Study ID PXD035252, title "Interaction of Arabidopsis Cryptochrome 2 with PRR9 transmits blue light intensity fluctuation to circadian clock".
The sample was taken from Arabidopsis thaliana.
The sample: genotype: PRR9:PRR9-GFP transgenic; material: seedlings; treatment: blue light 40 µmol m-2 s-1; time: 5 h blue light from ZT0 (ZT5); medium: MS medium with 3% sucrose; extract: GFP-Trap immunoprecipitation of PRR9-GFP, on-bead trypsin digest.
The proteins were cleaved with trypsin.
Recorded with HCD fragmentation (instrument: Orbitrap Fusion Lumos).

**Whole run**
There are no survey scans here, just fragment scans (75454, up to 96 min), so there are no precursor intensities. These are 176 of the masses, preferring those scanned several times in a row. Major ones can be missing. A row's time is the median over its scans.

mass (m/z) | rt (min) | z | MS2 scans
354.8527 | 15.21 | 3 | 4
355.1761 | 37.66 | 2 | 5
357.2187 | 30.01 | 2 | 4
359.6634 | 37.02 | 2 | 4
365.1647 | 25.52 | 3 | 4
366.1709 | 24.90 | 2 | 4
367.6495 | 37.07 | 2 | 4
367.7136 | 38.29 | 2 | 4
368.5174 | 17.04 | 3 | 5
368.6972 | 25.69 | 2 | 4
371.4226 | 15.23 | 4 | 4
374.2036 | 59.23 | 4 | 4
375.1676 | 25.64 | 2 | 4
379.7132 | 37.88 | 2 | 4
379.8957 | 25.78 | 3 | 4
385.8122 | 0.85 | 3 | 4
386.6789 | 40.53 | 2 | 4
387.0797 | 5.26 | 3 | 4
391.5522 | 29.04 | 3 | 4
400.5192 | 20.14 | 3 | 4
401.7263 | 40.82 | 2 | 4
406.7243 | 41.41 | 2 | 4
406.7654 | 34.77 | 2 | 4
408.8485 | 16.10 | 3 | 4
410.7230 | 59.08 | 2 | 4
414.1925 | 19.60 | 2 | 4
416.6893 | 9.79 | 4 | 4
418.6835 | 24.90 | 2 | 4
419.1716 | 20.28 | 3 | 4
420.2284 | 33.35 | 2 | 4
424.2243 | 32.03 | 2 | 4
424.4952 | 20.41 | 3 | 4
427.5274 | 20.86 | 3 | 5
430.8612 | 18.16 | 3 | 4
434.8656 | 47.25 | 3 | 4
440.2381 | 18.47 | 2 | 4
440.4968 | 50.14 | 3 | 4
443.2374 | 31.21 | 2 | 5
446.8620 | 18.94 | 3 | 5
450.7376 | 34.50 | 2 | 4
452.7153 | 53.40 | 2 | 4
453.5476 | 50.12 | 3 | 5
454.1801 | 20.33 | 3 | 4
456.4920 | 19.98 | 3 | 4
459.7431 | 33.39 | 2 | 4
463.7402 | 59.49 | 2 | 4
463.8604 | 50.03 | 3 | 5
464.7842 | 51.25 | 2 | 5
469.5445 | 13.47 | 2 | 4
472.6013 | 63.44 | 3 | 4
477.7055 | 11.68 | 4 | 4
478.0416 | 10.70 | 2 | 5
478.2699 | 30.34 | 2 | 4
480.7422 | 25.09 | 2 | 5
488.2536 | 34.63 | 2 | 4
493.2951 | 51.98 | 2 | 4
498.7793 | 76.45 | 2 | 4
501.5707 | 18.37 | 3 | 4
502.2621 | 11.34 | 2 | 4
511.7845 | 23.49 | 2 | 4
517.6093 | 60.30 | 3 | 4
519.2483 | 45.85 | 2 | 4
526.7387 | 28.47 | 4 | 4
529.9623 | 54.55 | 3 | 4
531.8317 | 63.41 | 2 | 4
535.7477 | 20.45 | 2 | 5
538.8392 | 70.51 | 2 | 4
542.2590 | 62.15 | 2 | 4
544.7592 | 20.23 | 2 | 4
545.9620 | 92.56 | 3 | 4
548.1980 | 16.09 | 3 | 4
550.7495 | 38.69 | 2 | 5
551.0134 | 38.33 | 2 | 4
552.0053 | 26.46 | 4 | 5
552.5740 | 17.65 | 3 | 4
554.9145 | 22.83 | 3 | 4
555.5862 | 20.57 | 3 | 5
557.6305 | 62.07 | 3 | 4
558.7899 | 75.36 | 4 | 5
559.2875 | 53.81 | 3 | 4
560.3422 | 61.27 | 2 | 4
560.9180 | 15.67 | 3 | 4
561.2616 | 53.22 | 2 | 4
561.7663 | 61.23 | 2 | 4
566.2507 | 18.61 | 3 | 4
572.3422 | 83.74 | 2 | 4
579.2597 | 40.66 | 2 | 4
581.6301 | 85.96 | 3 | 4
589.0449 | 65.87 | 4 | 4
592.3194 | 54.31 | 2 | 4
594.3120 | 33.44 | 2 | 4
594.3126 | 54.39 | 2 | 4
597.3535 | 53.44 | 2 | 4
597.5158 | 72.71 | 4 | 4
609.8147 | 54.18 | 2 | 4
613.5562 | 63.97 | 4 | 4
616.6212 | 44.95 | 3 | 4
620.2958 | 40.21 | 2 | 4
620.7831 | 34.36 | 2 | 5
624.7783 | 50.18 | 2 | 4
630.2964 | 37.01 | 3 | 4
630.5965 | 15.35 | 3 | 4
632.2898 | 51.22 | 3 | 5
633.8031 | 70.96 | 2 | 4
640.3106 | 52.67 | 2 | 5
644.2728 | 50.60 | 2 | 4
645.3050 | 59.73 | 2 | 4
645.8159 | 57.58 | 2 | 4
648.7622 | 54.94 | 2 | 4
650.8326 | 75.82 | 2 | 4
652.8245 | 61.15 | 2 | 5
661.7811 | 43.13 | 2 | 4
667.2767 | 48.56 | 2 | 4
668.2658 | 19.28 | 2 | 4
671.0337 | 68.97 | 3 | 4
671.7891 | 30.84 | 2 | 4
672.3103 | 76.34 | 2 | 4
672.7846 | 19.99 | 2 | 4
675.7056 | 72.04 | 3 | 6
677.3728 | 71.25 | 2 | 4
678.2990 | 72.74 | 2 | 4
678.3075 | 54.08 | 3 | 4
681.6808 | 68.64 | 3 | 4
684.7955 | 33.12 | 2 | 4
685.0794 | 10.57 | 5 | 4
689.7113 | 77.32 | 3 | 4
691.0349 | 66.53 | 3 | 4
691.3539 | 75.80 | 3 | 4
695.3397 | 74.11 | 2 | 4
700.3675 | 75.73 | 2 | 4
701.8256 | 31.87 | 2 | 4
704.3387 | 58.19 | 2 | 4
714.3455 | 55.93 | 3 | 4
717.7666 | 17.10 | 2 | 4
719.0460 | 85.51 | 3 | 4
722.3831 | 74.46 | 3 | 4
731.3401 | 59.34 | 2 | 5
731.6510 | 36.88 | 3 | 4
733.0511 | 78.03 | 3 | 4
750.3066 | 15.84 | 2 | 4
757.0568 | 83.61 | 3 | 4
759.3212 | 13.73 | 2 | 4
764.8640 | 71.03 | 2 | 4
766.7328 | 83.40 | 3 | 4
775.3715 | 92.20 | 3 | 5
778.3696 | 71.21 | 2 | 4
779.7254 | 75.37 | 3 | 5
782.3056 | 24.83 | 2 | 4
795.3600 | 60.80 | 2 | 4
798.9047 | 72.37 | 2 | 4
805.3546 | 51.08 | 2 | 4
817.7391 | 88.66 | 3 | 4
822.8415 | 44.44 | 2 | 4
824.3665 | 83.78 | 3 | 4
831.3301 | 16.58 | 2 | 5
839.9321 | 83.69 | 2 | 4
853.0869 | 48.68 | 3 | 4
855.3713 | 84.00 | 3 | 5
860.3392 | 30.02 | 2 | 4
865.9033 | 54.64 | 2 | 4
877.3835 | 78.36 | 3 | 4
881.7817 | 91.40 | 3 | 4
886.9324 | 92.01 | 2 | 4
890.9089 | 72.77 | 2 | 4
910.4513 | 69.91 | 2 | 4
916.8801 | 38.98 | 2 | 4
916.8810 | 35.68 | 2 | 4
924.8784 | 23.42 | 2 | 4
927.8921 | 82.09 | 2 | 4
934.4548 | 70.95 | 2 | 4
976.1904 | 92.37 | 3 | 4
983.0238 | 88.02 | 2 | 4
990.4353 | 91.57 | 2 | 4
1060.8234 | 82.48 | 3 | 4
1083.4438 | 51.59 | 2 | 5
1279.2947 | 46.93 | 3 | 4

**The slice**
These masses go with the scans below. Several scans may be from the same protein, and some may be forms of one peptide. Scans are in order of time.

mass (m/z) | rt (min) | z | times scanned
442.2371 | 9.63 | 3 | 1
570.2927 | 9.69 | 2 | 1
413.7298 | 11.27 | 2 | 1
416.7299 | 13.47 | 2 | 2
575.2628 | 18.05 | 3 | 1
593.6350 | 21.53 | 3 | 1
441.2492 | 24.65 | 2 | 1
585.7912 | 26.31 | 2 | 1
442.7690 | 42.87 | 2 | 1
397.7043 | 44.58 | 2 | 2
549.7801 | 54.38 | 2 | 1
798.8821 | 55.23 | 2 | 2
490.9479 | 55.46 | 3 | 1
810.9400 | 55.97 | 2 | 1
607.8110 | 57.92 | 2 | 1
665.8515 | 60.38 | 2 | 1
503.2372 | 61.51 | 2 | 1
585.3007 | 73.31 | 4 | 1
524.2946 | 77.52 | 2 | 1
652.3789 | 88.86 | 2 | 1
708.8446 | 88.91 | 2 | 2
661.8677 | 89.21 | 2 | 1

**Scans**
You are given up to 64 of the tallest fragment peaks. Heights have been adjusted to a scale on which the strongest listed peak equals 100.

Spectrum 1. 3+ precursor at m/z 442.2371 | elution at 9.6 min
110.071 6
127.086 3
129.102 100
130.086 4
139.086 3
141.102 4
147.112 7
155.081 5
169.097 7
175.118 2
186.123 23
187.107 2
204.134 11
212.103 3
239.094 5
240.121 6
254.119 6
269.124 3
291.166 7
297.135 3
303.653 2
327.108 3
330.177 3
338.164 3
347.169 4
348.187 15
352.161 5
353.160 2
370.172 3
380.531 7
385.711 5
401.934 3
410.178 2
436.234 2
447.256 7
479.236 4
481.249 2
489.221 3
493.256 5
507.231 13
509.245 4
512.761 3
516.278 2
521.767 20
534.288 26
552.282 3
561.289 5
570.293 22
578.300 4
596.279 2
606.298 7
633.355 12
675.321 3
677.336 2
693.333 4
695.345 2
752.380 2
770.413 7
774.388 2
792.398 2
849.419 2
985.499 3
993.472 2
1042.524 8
Proposed peptide: GKPGGGTHVSVGSGK
How sure: 99%
Identified fragments: y1 147.112 | y2 204.134 | y3 291.166 | y4 348.187 | y5 447.256 | y6 534.288 | y7 633.355 | y8 770.413 | y8^2 385.711 | y9^2 436.234 | y11 985.499 | y11^2 493.256 | y12 1042.524 | y12^2 521.767 | y13^2 570.293 | y13^3 380.531 | b2 186.123 | b13^2 561.289 | y1-H2O 129.102 | y1-NH3 130.086 | y2-NH3 187.107 | y4-H2O 330.177 | y6-H2O 516.278 | y12-H2O^2 512.761 | b2-NH3 169.097 | b8-NH3 675.321 | b8-NH3^2 338.164 | b9-NH3 774.388 | b13-H2O^2 552.282 | int PG-CO 127.086 | int PG 155.081 | int PGG 212.103 | int PGGG 269.124 | int PGGGT 370.172 | int PGGGTH 507.231 | immonium H 110.071

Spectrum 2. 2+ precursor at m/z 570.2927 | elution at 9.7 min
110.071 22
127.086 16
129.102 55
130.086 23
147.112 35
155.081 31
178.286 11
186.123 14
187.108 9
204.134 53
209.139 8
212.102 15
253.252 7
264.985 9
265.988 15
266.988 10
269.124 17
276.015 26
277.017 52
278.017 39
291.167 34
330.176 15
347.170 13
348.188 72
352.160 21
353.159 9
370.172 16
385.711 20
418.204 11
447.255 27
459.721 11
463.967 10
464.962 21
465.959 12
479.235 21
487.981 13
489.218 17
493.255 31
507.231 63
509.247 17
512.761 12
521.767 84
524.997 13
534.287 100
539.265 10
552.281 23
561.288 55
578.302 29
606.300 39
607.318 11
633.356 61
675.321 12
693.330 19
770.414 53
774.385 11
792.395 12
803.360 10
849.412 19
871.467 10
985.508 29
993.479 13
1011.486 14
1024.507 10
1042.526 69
Compared with scan 1, the neutral mass is about 185.12 Da lighter. Shared peaks include scan 1's y6, y7, y8, y8^2, y11, y11^2, y12 and y12^2.
Proposed peptide: PGGGTHVSVGSGK
How sure: 99%
Identified fragments: y1 147.112 | y2 204.134 | y3 291.167 | y4 348.188 | y5 447.255 | y6 534.287 | y7 633.356 | y8 770.414 | y8^2 385.711 | y9 871.467 | y11 985.508 | y11^2 493.255 | y12 1042.526 | y12^2 521.767 | b2 155.081 | b3 212.102 | b4 269.124 | b5 370.172 | b6 507.231 | b7 606.300 | b8 693.330 | b8^2 347.170 | b9 792.395 | b10 849.412 | b12 993.479 | y1-H2O 129.102 | y1-NH3 130.086 | y2-H2O 186.123 | y2-NH3 187.108 | y4-H2O 330.176 | y12-H2O 1024.507 | y12-H2O^2 512.761 | b5-H2O 352.160 | b6-H2O 489.218 | b8-H2O 675.321 | b9-H2O 774.385 | b11-H2O^2 459.721 | a2 127.086 | a6 479.235 | a7 578.302 | p-H2O^2 561.288 | int GGTH 353.159 | immonium H 110.071

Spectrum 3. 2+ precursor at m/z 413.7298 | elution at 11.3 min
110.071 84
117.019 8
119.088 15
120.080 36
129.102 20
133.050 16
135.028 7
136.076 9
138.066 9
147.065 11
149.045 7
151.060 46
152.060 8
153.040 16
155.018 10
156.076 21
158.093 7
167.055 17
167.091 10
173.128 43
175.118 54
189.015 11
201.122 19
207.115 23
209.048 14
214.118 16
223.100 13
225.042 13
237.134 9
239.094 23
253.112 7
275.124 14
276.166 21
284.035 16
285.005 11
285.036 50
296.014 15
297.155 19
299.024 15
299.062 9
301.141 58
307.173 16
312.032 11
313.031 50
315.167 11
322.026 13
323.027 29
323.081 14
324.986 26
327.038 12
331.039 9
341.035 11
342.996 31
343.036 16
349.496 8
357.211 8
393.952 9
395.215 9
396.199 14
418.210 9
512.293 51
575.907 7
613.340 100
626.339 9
Proposed peptide: GGVTVHTR
How sure: 90%
Identified fragments: y1 175.118 | y2 276.166 | y4 512.293 | y5 613.340 | y5^2 307.173 | b3 214.118 | b4 315.167 | y1-NH3 158.093 | y3-H2O 395.215 | y3-NH3 396.199 | b4-H2O 297.155 | int GVTV 357.211 | immonium H 110.071

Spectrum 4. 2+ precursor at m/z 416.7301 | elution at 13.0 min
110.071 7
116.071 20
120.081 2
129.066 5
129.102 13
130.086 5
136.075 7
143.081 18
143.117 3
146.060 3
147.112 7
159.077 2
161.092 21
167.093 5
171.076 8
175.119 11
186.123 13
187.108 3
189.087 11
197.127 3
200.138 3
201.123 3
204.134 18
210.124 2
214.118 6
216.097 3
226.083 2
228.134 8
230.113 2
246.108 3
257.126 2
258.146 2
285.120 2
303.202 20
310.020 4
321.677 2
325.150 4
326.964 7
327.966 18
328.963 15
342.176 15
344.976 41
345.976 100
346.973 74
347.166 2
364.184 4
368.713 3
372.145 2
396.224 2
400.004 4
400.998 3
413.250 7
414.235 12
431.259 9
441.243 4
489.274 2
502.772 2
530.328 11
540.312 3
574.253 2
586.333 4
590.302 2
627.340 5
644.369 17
Proposed peptide: STNVQVGK
How sure: 99%
Identified fragments: y1 147.112 | y2 204.134 | y3 303.202 | y4 431.259 | y5 530.328 | y6 644.369 | b2 189.087 | y1-H2O 129.102 | y1-NH3 130.086 | y2-H2O 186.123 | y2-NH3 187.108 | y4-H2O 413.250 | y4-NH3 414.235 | y6-NH3 627.340 | b2-H2O 171.076 | b3-H2O 285.120 | a2 161.092 | int NVQ 342.176 | int NVQV 441.243

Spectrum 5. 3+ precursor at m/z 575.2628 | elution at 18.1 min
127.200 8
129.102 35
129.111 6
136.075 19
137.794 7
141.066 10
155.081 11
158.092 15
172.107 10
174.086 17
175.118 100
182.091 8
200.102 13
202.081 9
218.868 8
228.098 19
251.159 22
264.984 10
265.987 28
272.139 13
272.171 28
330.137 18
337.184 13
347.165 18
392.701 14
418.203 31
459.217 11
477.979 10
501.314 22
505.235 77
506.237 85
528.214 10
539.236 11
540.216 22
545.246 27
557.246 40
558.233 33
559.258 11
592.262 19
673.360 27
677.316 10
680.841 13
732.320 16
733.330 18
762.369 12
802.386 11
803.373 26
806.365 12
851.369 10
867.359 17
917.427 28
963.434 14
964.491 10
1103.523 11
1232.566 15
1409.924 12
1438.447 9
Proposed peptide: unidentified

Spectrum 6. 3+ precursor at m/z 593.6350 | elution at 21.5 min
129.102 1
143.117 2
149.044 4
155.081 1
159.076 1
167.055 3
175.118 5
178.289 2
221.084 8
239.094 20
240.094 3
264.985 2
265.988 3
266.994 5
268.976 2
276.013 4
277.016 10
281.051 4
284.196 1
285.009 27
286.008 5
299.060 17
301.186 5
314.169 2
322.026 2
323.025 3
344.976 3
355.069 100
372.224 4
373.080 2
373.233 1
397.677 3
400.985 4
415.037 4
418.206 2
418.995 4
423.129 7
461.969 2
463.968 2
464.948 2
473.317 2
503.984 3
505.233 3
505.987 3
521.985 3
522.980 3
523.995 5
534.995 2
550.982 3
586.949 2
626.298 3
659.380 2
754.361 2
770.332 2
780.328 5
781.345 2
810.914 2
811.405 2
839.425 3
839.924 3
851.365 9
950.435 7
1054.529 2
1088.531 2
Proposed peptide: TGLGRPQTGGEVGEHQR
How sure: 80%
Identified fragments: y1 175.118 | y5 626.298 | y15^2 810.914 | y16^2 839.425 | b2 159.076 | b11 1054.529 | y9-H2O 950.435 | y16^2+i 839.924

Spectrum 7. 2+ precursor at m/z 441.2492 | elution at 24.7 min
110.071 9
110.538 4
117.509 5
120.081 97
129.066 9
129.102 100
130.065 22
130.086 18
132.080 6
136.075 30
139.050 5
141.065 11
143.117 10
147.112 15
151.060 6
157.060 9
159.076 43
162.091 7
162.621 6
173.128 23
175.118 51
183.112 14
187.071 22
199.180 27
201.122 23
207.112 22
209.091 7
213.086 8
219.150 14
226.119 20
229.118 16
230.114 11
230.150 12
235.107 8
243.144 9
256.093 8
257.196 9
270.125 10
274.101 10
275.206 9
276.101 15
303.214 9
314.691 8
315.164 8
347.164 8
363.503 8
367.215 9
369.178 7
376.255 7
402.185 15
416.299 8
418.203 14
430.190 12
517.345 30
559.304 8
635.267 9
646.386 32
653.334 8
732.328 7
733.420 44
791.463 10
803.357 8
Proposed peptide: FSETLKR picked at isotope +1
How sure: 99%
Identified fragments: y1 175.118 | y2 303.214 | y3 416.299 | y4 517.345 | y5 646.386 | y6 733.420 | y6^2 367.215 | b2 235.107 | y5-H2O^2 314.691 | a2 207.112 | immonium F 120.081

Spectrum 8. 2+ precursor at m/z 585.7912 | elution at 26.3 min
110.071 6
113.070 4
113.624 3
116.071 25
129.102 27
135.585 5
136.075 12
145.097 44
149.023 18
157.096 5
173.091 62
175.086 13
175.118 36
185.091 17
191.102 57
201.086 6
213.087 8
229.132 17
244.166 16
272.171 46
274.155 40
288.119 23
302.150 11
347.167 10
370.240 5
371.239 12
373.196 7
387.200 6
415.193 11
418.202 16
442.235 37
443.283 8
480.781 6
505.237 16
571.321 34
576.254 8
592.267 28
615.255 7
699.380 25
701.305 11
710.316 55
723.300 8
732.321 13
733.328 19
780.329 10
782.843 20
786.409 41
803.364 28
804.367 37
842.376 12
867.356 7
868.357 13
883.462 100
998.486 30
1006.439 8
Proposed peptide: TADPSQEAVPR
How sure: 99%
Identified fragments: y1 175.118 | y2 272.171 | y3 371.239 | y5 571.321 | y6 699.380 | y7 786.409 | y8 883.462 | y8^2 442.235 | y9 998.486 | b2 173.091 | b3 288.119 | a2 145.097 | int PS-CO 157.096 | int PS 185.091 | int EA 201.086 | int DP 213.087

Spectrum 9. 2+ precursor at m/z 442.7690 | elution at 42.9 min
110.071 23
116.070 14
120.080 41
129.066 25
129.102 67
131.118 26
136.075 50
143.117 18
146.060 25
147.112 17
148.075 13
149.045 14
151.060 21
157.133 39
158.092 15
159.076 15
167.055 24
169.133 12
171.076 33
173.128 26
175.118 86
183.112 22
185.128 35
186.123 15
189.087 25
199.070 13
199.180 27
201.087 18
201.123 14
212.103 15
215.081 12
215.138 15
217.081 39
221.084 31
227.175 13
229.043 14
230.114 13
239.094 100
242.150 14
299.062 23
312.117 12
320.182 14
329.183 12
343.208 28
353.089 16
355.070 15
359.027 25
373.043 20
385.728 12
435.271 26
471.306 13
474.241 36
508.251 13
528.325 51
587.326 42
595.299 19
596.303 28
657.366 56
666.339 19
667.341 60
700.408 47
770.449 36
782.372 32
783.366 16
Proposed peptide: ALIINGQR
How sure: 70%
Alternative assignments: ALLINGQR (prob. 20%)
These differ only by I and L, which have the same mass.
Identified fragments under the best match: y1 175.118 | y4 474.241 | y5 587.326 | y6 700.408 | b2 185.128 | y1-NH3 158.092 | a2 157.133
Probable second peptide in the scan: IQEALLEGKPAR, 3+, precursor 442.26. Ions: b2 242.150 | y3 343.208 | y4 471.306 | y5 528.325 | y6 657.366 | y7 770.449

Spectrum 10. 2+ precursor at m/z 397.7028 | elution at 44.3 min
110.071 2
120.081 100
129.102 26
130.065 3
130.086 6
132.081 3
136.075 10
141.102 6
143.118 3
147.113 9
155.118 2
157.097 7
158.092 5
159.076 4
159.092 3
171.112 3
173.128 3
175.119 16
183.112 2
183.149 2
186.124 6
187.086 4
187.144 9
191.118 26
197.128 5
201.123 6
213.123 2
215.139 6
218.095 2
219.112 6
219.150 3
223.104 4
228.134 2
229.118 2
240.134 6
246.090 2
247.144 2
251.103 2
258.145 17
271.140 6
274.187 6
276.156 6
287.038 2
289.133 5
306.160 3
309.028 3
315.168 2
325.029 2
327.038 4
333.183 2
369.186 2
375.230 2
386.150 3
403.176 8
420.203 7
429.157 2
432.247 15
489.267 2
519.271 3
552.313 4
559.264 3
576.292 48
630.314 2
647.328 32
Proposed peptide: FAGVNMR
How sure: 99%
Identified fragments: y1 175.119 | y2 306.160 | y3 420.203 | y4 519.271 | y5 576.292 | y6 647.328 | b2 219.112 | y1-NH3 158.092 | y2-NH3 289.133 | y3-NH3 403.176 | y5-NH3 559.264 | a2 191.118 | int GV-CO 129.102 | int GV 157.097 | int NM-CO 218.095 | int AGV 228.134 | int NM 246.090 | int GVN 271.140 | immonium F 120.081

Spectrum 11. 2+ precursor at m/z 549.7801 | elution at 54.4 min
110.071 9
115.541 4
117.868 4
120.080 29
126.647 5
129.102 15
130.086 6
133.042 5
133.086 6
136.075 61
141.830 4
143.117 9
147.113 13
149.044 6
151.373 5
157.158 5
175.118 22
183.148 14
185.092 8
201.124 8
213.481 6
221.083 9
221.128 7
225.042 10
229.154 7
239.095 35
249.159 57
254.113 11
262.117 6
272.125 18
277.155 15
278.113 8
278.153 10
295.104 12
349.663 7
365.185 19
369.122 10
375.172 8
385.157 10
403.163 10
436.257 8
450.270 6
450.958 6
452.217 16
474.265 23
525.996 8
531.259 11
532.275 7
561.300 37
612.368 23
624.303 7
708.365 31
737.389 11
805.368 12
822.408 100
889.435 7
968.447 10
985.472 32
Proposed peptide: IYNFSPTTR
How sure: 99%
Identified fragments: y1 175.118 | y4 474.265 | y5 561.300 | y6 708.365 | y7 822.408 | y8 985.472 | b2 277.155 | y8-NH3 968.447 | a2 249.159 | int SP 185.092 | int NF 262.117 | int YN 278.113 | immonium F 120.080 | immonium Y 136.075

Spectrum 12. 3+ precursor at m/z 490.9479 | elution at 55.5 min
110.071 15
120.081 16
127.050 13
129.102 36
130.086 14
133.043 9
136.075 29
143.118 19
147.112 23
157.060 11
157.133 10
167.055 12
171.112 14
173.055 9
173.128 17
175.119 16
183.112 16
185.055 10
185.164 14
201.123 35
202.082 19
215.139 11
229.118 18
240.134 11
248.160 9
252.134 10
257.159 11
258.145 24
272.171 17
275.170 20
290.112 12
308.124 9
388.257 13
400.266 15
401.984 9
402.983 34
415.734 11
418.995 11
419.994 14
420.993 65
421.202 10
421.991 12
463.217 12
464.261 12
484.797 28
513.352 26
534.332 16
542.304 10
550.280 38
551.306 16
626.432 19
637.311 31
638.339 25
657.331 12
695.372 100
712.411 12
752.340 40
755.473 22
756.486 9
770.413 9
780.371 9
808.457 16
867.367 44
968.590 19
Proposed peptide: SNTTVGGVEILKPR
How sure: 99%
Identified fragments: y1 175.119 | y2 272.171 | y3 400.266 | y4 513.352 | y5 626.432 | y6 755.473 | y9 968.590 | y9^2 484.797 | y10^2 534.332 | b2 202.082 | b2-NH3 185.055
Probable second peptide in the scan: LDDSPMFR, 2+, precursor 490.73. Ions: b2 229.118 | y4 550.280 | y5 637.311 | y6 752.340 | y7 867.367

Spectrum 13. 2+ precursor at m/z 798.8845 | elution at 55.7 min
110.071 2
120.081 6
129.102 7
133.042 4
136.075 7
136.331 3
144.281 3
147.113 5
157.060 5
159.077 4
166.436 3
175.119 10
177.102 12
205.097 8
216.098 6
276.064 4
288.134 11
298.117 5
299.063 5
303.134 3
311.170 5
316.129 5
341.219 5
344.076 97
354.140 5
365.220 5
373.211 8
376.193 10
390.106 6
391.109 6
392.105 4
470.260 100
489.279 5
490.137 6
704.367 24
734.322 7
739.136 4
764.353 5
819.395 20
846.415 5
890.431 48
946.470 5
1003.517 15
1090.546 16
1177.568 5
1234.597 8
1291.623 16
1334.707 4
Proposed peptide: GFTGGSSIADSQLSGGR
How sure: 99%
Identified fragments: y1 175.119 | y4 376.193 | y5 489.279 | y7 704.367 | y8 819.395 | y9 890.431 | y10 1003.517 | y11 1090.546 | y12 1177.568 | y13 1234.597 | y14 1291.623 | b2 205.097 | b3-H2O 288.134 | a2 177.102 | int TGG 216.098 | immonium F 120.081

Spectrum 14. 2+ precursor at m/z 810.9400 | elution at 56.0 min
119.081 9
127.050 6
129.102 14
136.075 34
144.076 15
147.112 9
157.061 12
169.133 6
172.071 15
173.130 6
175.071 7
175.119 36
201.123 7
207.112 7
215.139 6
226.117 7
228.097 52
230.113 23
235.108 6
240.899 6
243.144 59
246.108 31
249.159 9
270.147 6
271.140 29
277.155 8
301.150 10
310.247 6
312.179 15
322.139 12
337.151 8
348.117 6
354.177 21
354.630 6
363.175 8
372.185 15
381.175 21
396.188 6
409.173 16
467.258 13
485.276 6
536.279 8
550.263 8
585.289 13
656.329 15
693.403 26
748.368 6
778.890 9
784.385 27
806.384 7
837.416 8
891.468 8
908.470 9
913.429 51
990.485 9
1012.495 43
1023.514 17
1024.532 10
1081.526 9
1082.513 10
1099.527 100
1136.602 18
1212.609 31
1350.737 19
Proposed peptide: (cam)-NVTILDQSPHQLAK
How sure: 85%
Identified fragments: y1 147.112 | y6 693.403 | y9 1023.514 | y10 1136.602 | y12 1350.737 | b1 172.071 | b2 271.140 | b3 372.185 | b4 485.276 | y1-H2O 129.102 | y2-NH3 201.123 | y8-NH3 891.468 | b3-H2O 354.177 | b4-H2O 467.258 | a1 144.076 | a2 243.144 | int PHQ 363.175

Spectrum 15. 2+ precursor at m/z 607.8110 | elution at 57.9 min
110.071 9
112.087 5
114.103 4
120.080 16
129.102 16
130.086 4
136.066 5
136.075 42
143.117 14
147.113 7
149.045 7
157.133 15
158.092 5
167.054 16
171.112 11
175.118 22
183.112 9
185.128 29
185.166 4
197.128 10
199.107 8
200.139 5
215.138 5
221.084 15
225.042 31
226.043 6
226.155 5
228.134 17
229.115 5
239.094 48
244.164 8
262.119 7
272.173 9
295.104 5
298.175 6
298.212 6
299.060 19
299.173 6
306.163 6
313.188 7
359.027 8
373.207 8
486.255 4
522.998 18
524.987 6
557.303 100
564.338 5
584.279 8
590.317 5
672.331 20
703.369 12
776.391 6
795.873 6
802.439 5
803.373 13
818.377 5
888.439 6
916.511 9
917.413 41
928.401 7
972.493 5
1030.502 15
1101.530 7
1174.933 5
Proposed peptide: IAINMDPTSPR
How sure: 99%
Identified fragments: y1 175.118 | y2 272.173 | y5 557.303 | y6 672.331 | y7 803.373 | y8 917.413 | y9 1030.502 | y10 1101.530 | b2 185.128 | b3 298.212 | y1-NH3 158.092 | a2 157.133 | int AIN 299.173 | immonium R-NH3 112.087

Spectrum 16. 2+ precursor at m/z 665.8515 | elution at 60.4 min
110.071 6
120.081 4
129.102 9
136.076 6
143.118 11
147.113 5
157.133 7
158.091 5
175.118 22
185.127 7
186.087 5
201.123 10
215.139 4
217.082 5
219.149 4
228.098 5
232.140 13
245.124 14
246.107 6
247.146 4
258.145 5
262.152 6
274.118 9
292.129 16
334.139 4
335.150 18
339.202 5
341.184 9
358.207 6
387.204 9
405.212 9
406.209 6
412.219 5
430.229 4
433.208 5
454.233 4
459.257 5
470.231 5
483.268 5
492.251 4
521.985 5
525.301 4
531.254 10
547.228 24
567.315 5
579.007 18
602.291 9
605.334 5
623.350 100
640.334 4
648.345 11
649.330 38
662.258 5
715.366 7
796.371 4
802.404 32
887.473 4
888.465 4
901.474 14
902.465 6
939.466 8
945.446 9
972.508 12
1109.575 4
Proposed peptide: TGSLAVSLASPDGR
How sure: 99%
Identified fragments: y1 175.118 | y2 232.140 | y5 531.254 | y6 602.291 | y7 715.366 | y8 802.404 | y9 901.474 | y10 972.508 | b3 246.107 | b5 430.229 | b10 887.473 | y1-NH3 158.091 | b3-H2O 228.098 | b4-H2O 341.184 | b5-H2O 412.219 | int GSL 258.145
Probable second peptide in the scan: IGRPTDNGQIGIIDPDC(cam)R, 3+, precursor 666.34. Ions: y2 335.150 | y4 547.228 | y5 662.258 | b9 939.466 | y8 945.446 | b11 1109.575

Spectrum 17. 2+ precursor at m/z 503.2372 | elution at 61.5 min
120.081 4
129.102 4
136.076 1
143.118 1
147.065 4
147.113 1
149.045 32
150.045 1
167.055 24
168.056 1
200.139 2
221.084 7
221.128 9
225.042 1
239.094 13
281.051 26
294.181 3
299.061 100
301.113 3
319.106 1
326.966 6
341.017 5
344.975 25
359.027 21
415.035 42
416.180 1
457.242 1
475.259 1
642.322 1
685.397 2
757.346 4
Proposed peptide: TFDNAYFK
How sure: 90%
Identified fragments: y1 147.113 | y2 294.181 | y3 457.242 | y5 642.322 | y6 757.346 | y1-H2O 129.102 | a2 221.128 | immonium F 120.081 | immonium Y 136.076

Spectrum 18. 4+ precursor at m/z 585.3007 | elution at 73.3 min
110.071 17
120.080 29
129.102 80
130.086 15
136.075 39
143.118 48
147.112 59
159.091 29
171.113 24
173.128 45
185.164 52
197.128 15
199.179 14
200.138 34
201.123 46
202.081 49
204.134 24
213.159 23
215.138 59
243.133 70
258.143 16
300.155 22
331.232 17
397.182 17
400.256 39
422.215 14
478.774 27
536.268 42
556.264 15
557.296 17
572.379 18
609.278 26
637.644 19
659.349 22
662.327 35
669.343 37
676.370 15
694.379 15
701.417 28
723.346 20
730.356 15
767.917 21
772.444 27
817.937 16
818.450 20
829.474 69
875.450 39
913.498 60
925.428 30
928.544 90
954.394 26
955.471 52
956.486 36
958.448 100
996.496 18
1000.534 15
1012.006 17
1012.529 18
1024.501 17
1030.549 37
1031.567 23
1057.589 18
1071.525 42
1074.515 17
Proposed peptide: LSNLC(cam)DTFVKEPEKEFPVGK picked at isotope +1
How sure: 98%
Identified fragments: y1 147.112 | y2 204.134 | y4 400.256 | y6 676.370 | y9 1030.549 | y14^2 817.937 | y15^2 875.450 | y16^2 955.471 | y17^2 1012.006 | b2 201.123 | y1-H2O 129.102 | y1-NH3 130.086 | y6-NH3 659.349 | y9-H2O 1012.529 | a2 173.128 | immonium F 120.080

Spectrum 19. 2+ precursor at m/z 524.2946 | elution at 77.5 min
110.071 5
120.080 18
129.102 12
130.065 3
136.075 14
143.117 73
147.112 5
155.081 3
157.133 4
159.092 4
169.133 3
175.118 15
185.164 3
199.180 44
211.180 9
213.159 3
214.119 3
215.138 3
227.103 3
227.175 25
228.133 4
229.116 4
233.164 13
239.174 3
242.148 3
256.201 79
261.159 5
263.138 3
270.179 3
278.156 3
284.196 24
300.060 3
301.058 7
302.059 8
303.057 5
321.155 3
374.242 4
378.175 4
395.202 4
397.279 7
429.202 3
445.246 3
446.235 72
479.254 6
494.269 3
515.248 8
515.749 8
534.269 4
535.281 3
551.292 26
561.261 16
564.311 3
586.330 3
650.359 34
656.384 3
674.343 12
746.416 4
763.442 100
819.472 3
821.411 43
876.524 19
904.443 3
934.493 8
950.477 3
Proposed peptide: ILFIDPSSR
How sure: 99%
Identified fragments: y1 175.118 | y4 446.235 | y5 561.261 | y6 674.343 | y7 821.411 | y8 934.493 | b2 227.175 | b3 374.242 | a2 199.180 | immonium F 120.080

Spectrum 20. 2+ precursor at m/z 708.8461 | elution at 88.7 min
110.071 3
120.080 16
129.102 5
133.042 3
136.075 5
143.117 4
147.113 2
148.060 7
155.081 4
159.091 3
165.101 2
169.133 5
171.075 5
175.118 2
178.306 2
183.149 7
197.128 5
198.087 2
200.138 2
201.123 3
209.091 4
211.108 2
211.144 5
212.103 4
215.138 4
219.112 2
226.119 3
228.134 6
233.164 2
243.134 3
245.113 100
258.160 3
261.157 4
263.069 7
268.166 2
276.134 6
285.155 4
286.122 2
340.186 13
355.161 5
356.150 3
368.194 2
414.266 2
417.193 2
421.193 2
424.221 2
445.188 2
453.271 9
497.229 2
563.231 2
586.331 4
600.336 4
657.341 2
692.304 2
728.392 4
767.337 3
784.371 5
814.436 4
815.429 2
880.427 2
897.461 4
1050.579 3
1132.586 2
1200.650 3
Proposed peptide: LNGC(cam)PIELFQPE
How sure: 99%
Identified fragments: y1 148.060 | y2 245.113 | b2 228.134 | b3 285.155 | b4 445.188 | b7 784.371 | y3-H2O 355.161 | b2-NH3 211.108 | b7-NH3 767.337 | b8-NH3 880.427 | a2 200.138 | a4 417.193 | int PI-CO 183.149 | int PI 211.144 | int IE-CO 215.138 | int QP 226.119 | int LF-CO 233.164 | int IE 243.134 | int LF 261.157 | int FQ 276.134 | int PIE 340.186 | int PIEL 453.271 | int PIELF 600.336 | int PIELFQ 728.392 | immonium F 120.080 | immonium C(cam) 133.042

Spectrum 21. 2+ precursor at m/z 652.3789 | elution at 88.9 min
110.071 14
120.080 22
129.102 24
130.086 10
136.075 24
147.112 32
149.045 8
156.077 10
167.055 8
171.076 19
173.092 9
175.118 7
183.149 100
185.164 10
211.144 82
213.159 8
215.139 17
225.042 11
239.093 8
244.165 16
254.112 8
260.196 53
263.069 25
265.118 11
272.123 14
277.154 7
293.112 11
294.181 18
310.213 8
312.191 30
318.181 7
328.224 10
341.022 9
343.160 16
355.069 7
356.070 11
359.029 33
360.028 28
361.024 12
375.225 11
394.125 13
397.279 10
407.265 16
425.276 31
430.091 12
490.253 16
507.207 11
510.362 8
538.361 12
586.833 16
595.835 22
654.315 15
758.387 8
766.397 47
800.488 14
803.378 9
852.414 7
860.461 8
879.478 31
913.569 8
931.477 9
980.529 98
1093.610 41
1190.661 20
Proposed peptide: IPLTLIYDDIK
How sure: 99%
Identified fragments: y1 147.112 | y2 260.196 | y3 375.225 | y4 490.253 | y6 766.397 | y7 879.478 | y8 980.529 | y9 1093.610 | y10 1190.661 | y10^2 595.835 | b2 211.144 | b4 425.276 | b5 538.361 | y1-H2O 129.102 | y1-NH3 130.086 | y10-H2O^2 586.833 | b4-H2O 407.265 | a2 183.149 | a4 397.279 | a5 510.362 | int LT 215.139 | int IY 277.154 | int PLT-H2O 294.181 | int LTL-H2O 310.213 | int PLT 312.191 | int LTL 328.224 | int YDD 394.125 | int IYDD 507.207 | immonium Y 136.075

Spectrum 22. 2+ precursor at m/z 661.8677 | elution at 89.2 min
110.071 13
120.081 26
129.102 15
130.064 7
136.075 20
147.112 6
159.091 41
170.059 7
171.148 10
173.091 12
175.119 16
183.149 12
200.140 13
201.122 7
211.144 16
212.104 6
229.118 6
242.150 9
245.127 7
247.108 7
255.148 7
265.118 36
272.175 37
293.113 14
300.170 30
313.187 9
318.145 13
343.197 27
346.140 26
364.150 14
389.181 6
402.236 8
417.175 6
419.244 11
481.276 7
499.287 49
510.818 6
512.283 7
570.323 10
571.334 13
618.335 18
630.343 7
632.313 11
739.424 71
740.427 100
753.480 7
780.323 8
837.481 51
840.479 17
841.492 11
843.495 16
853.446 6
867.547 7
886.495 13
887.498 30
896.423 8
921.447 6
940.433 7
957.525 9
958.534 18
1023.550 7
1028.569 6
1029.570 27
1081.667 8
Proposed peptide: WLWPGIAPPASK
How sure: 99%
Identified fragments: y1 147.112 | y4 402.236 | y5 499.287 | y6 570.323 | y8 740.427 | y9 837.481 | y9^2 419.244 | y10^2 512.283 | b2 300.170 | y1-H2O 129.102 | y5-H2O 481.276 | a2 272.175 | int GIA 242.150 | immonium W 159.091
Probable second peptide in the scan: EYAAFPAPWLR, 2+, precursor 660.84. Ions: y1 175.119 | b2 293.113 | b3 364.150 | y4 571.334 | y6 739.424 | y7 886.495 | y8 957.525 | y9 1028.569

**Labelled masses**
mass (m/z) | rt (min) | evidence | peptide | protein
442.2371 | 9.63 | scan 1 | GKPGGGTHVSVGSGK | RD22
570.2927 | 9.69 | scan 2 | PGGGTHVSVGSGK | RD22
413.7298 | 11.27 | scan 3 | GGVTVHTR | RD22
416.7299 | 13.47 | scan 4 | STNVQVGK | RD22
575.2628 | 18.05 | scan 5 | unlabelled | -
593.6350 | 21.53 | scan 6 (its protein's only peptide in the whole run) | TGLGRPQTGGEVGEHQR (uncertain) | NFYB2, if the peptide is right (rests on one peptide)
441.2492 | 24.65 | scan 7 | FSETLKR picked at isotope +1 | RD22
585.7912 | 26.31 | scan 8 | TADPSQEAVPR | SNF4
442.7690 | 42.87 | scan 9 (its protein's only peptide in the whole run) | ALIINGQR (I or L uncertain) | BGAL2 (or a close relative) (rests on one peptide)
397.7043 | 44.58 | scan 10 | FAGVNMR | RPS16A (or a close relative)
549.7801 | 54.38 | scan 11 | IYNFSPTTR | PER45
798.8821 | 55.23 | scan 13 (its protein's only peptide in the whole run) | GFTGGSSIADSQLSGGR | LECRK41 (rests on one peptide)
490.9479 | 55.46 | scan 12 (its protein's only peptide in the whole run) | SNTTVGGVEILKPR | PXM16 (rests on one peptide)
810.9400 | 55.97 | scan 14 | (cam)-NVTILDQSPHQLAK | VTE3
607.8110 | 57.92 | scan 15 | IAINMDPTSPR | PER45
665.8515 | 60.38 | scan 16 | TGSLAVSLASPDGR | AHL11
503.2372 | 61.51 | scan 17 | TFDNAYFK | PER45 (or a close relative)
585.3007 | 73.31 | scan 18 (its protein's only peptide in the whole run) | LSNLC(cam)DTFVKEPEKEFPVGK picked at isotope +1 | RRP5 (rests on one peptide)
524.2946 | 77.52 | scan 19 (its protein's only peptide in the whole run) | ILFIDPSSR | RRP5 (rests on one peptide)
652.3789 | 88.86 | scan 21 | IPLTLIYDDIK | hypothetical protein (A0A7G2EKA0)
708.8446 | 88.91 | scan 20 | LNGC(cam)PIELFQPE | RPS16A (or a close relative)
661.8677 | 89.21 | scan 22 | WLWPGIAPPASK | CTF2A (Q9ZSN8)

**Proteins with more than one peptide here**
- Scans 1, 2, 3, 4 and 7: 5 peptides of BURP domain protein RD22 (RD22, Q08298). These scans cover residues 55-62, 94-108, 132-139 and 220-226 of its 392 residues.
- Scans 10 and 20: 2 peptides of Small ribosomal subunit protein uS9z (RPS16A, Q9SK22). These scans cover residues 34-45 and 63-69 of its 146 residues. Each could also come from a close relative.
- Scans 11, 15 and 17: 3 peptides of Peroxidase 45 (PER45, Q96522). These scans cover residues 207-215 and 240-258 of its 325 residues. 1 of the peptides could also come from a close relative.
- Scans 18 and 19: 2 peptides of rRNA biogenesis protein RRP5 (RRP5, F4J8K6). These scans cover residues 369-377 and 1398-1417 of its 1920 residues.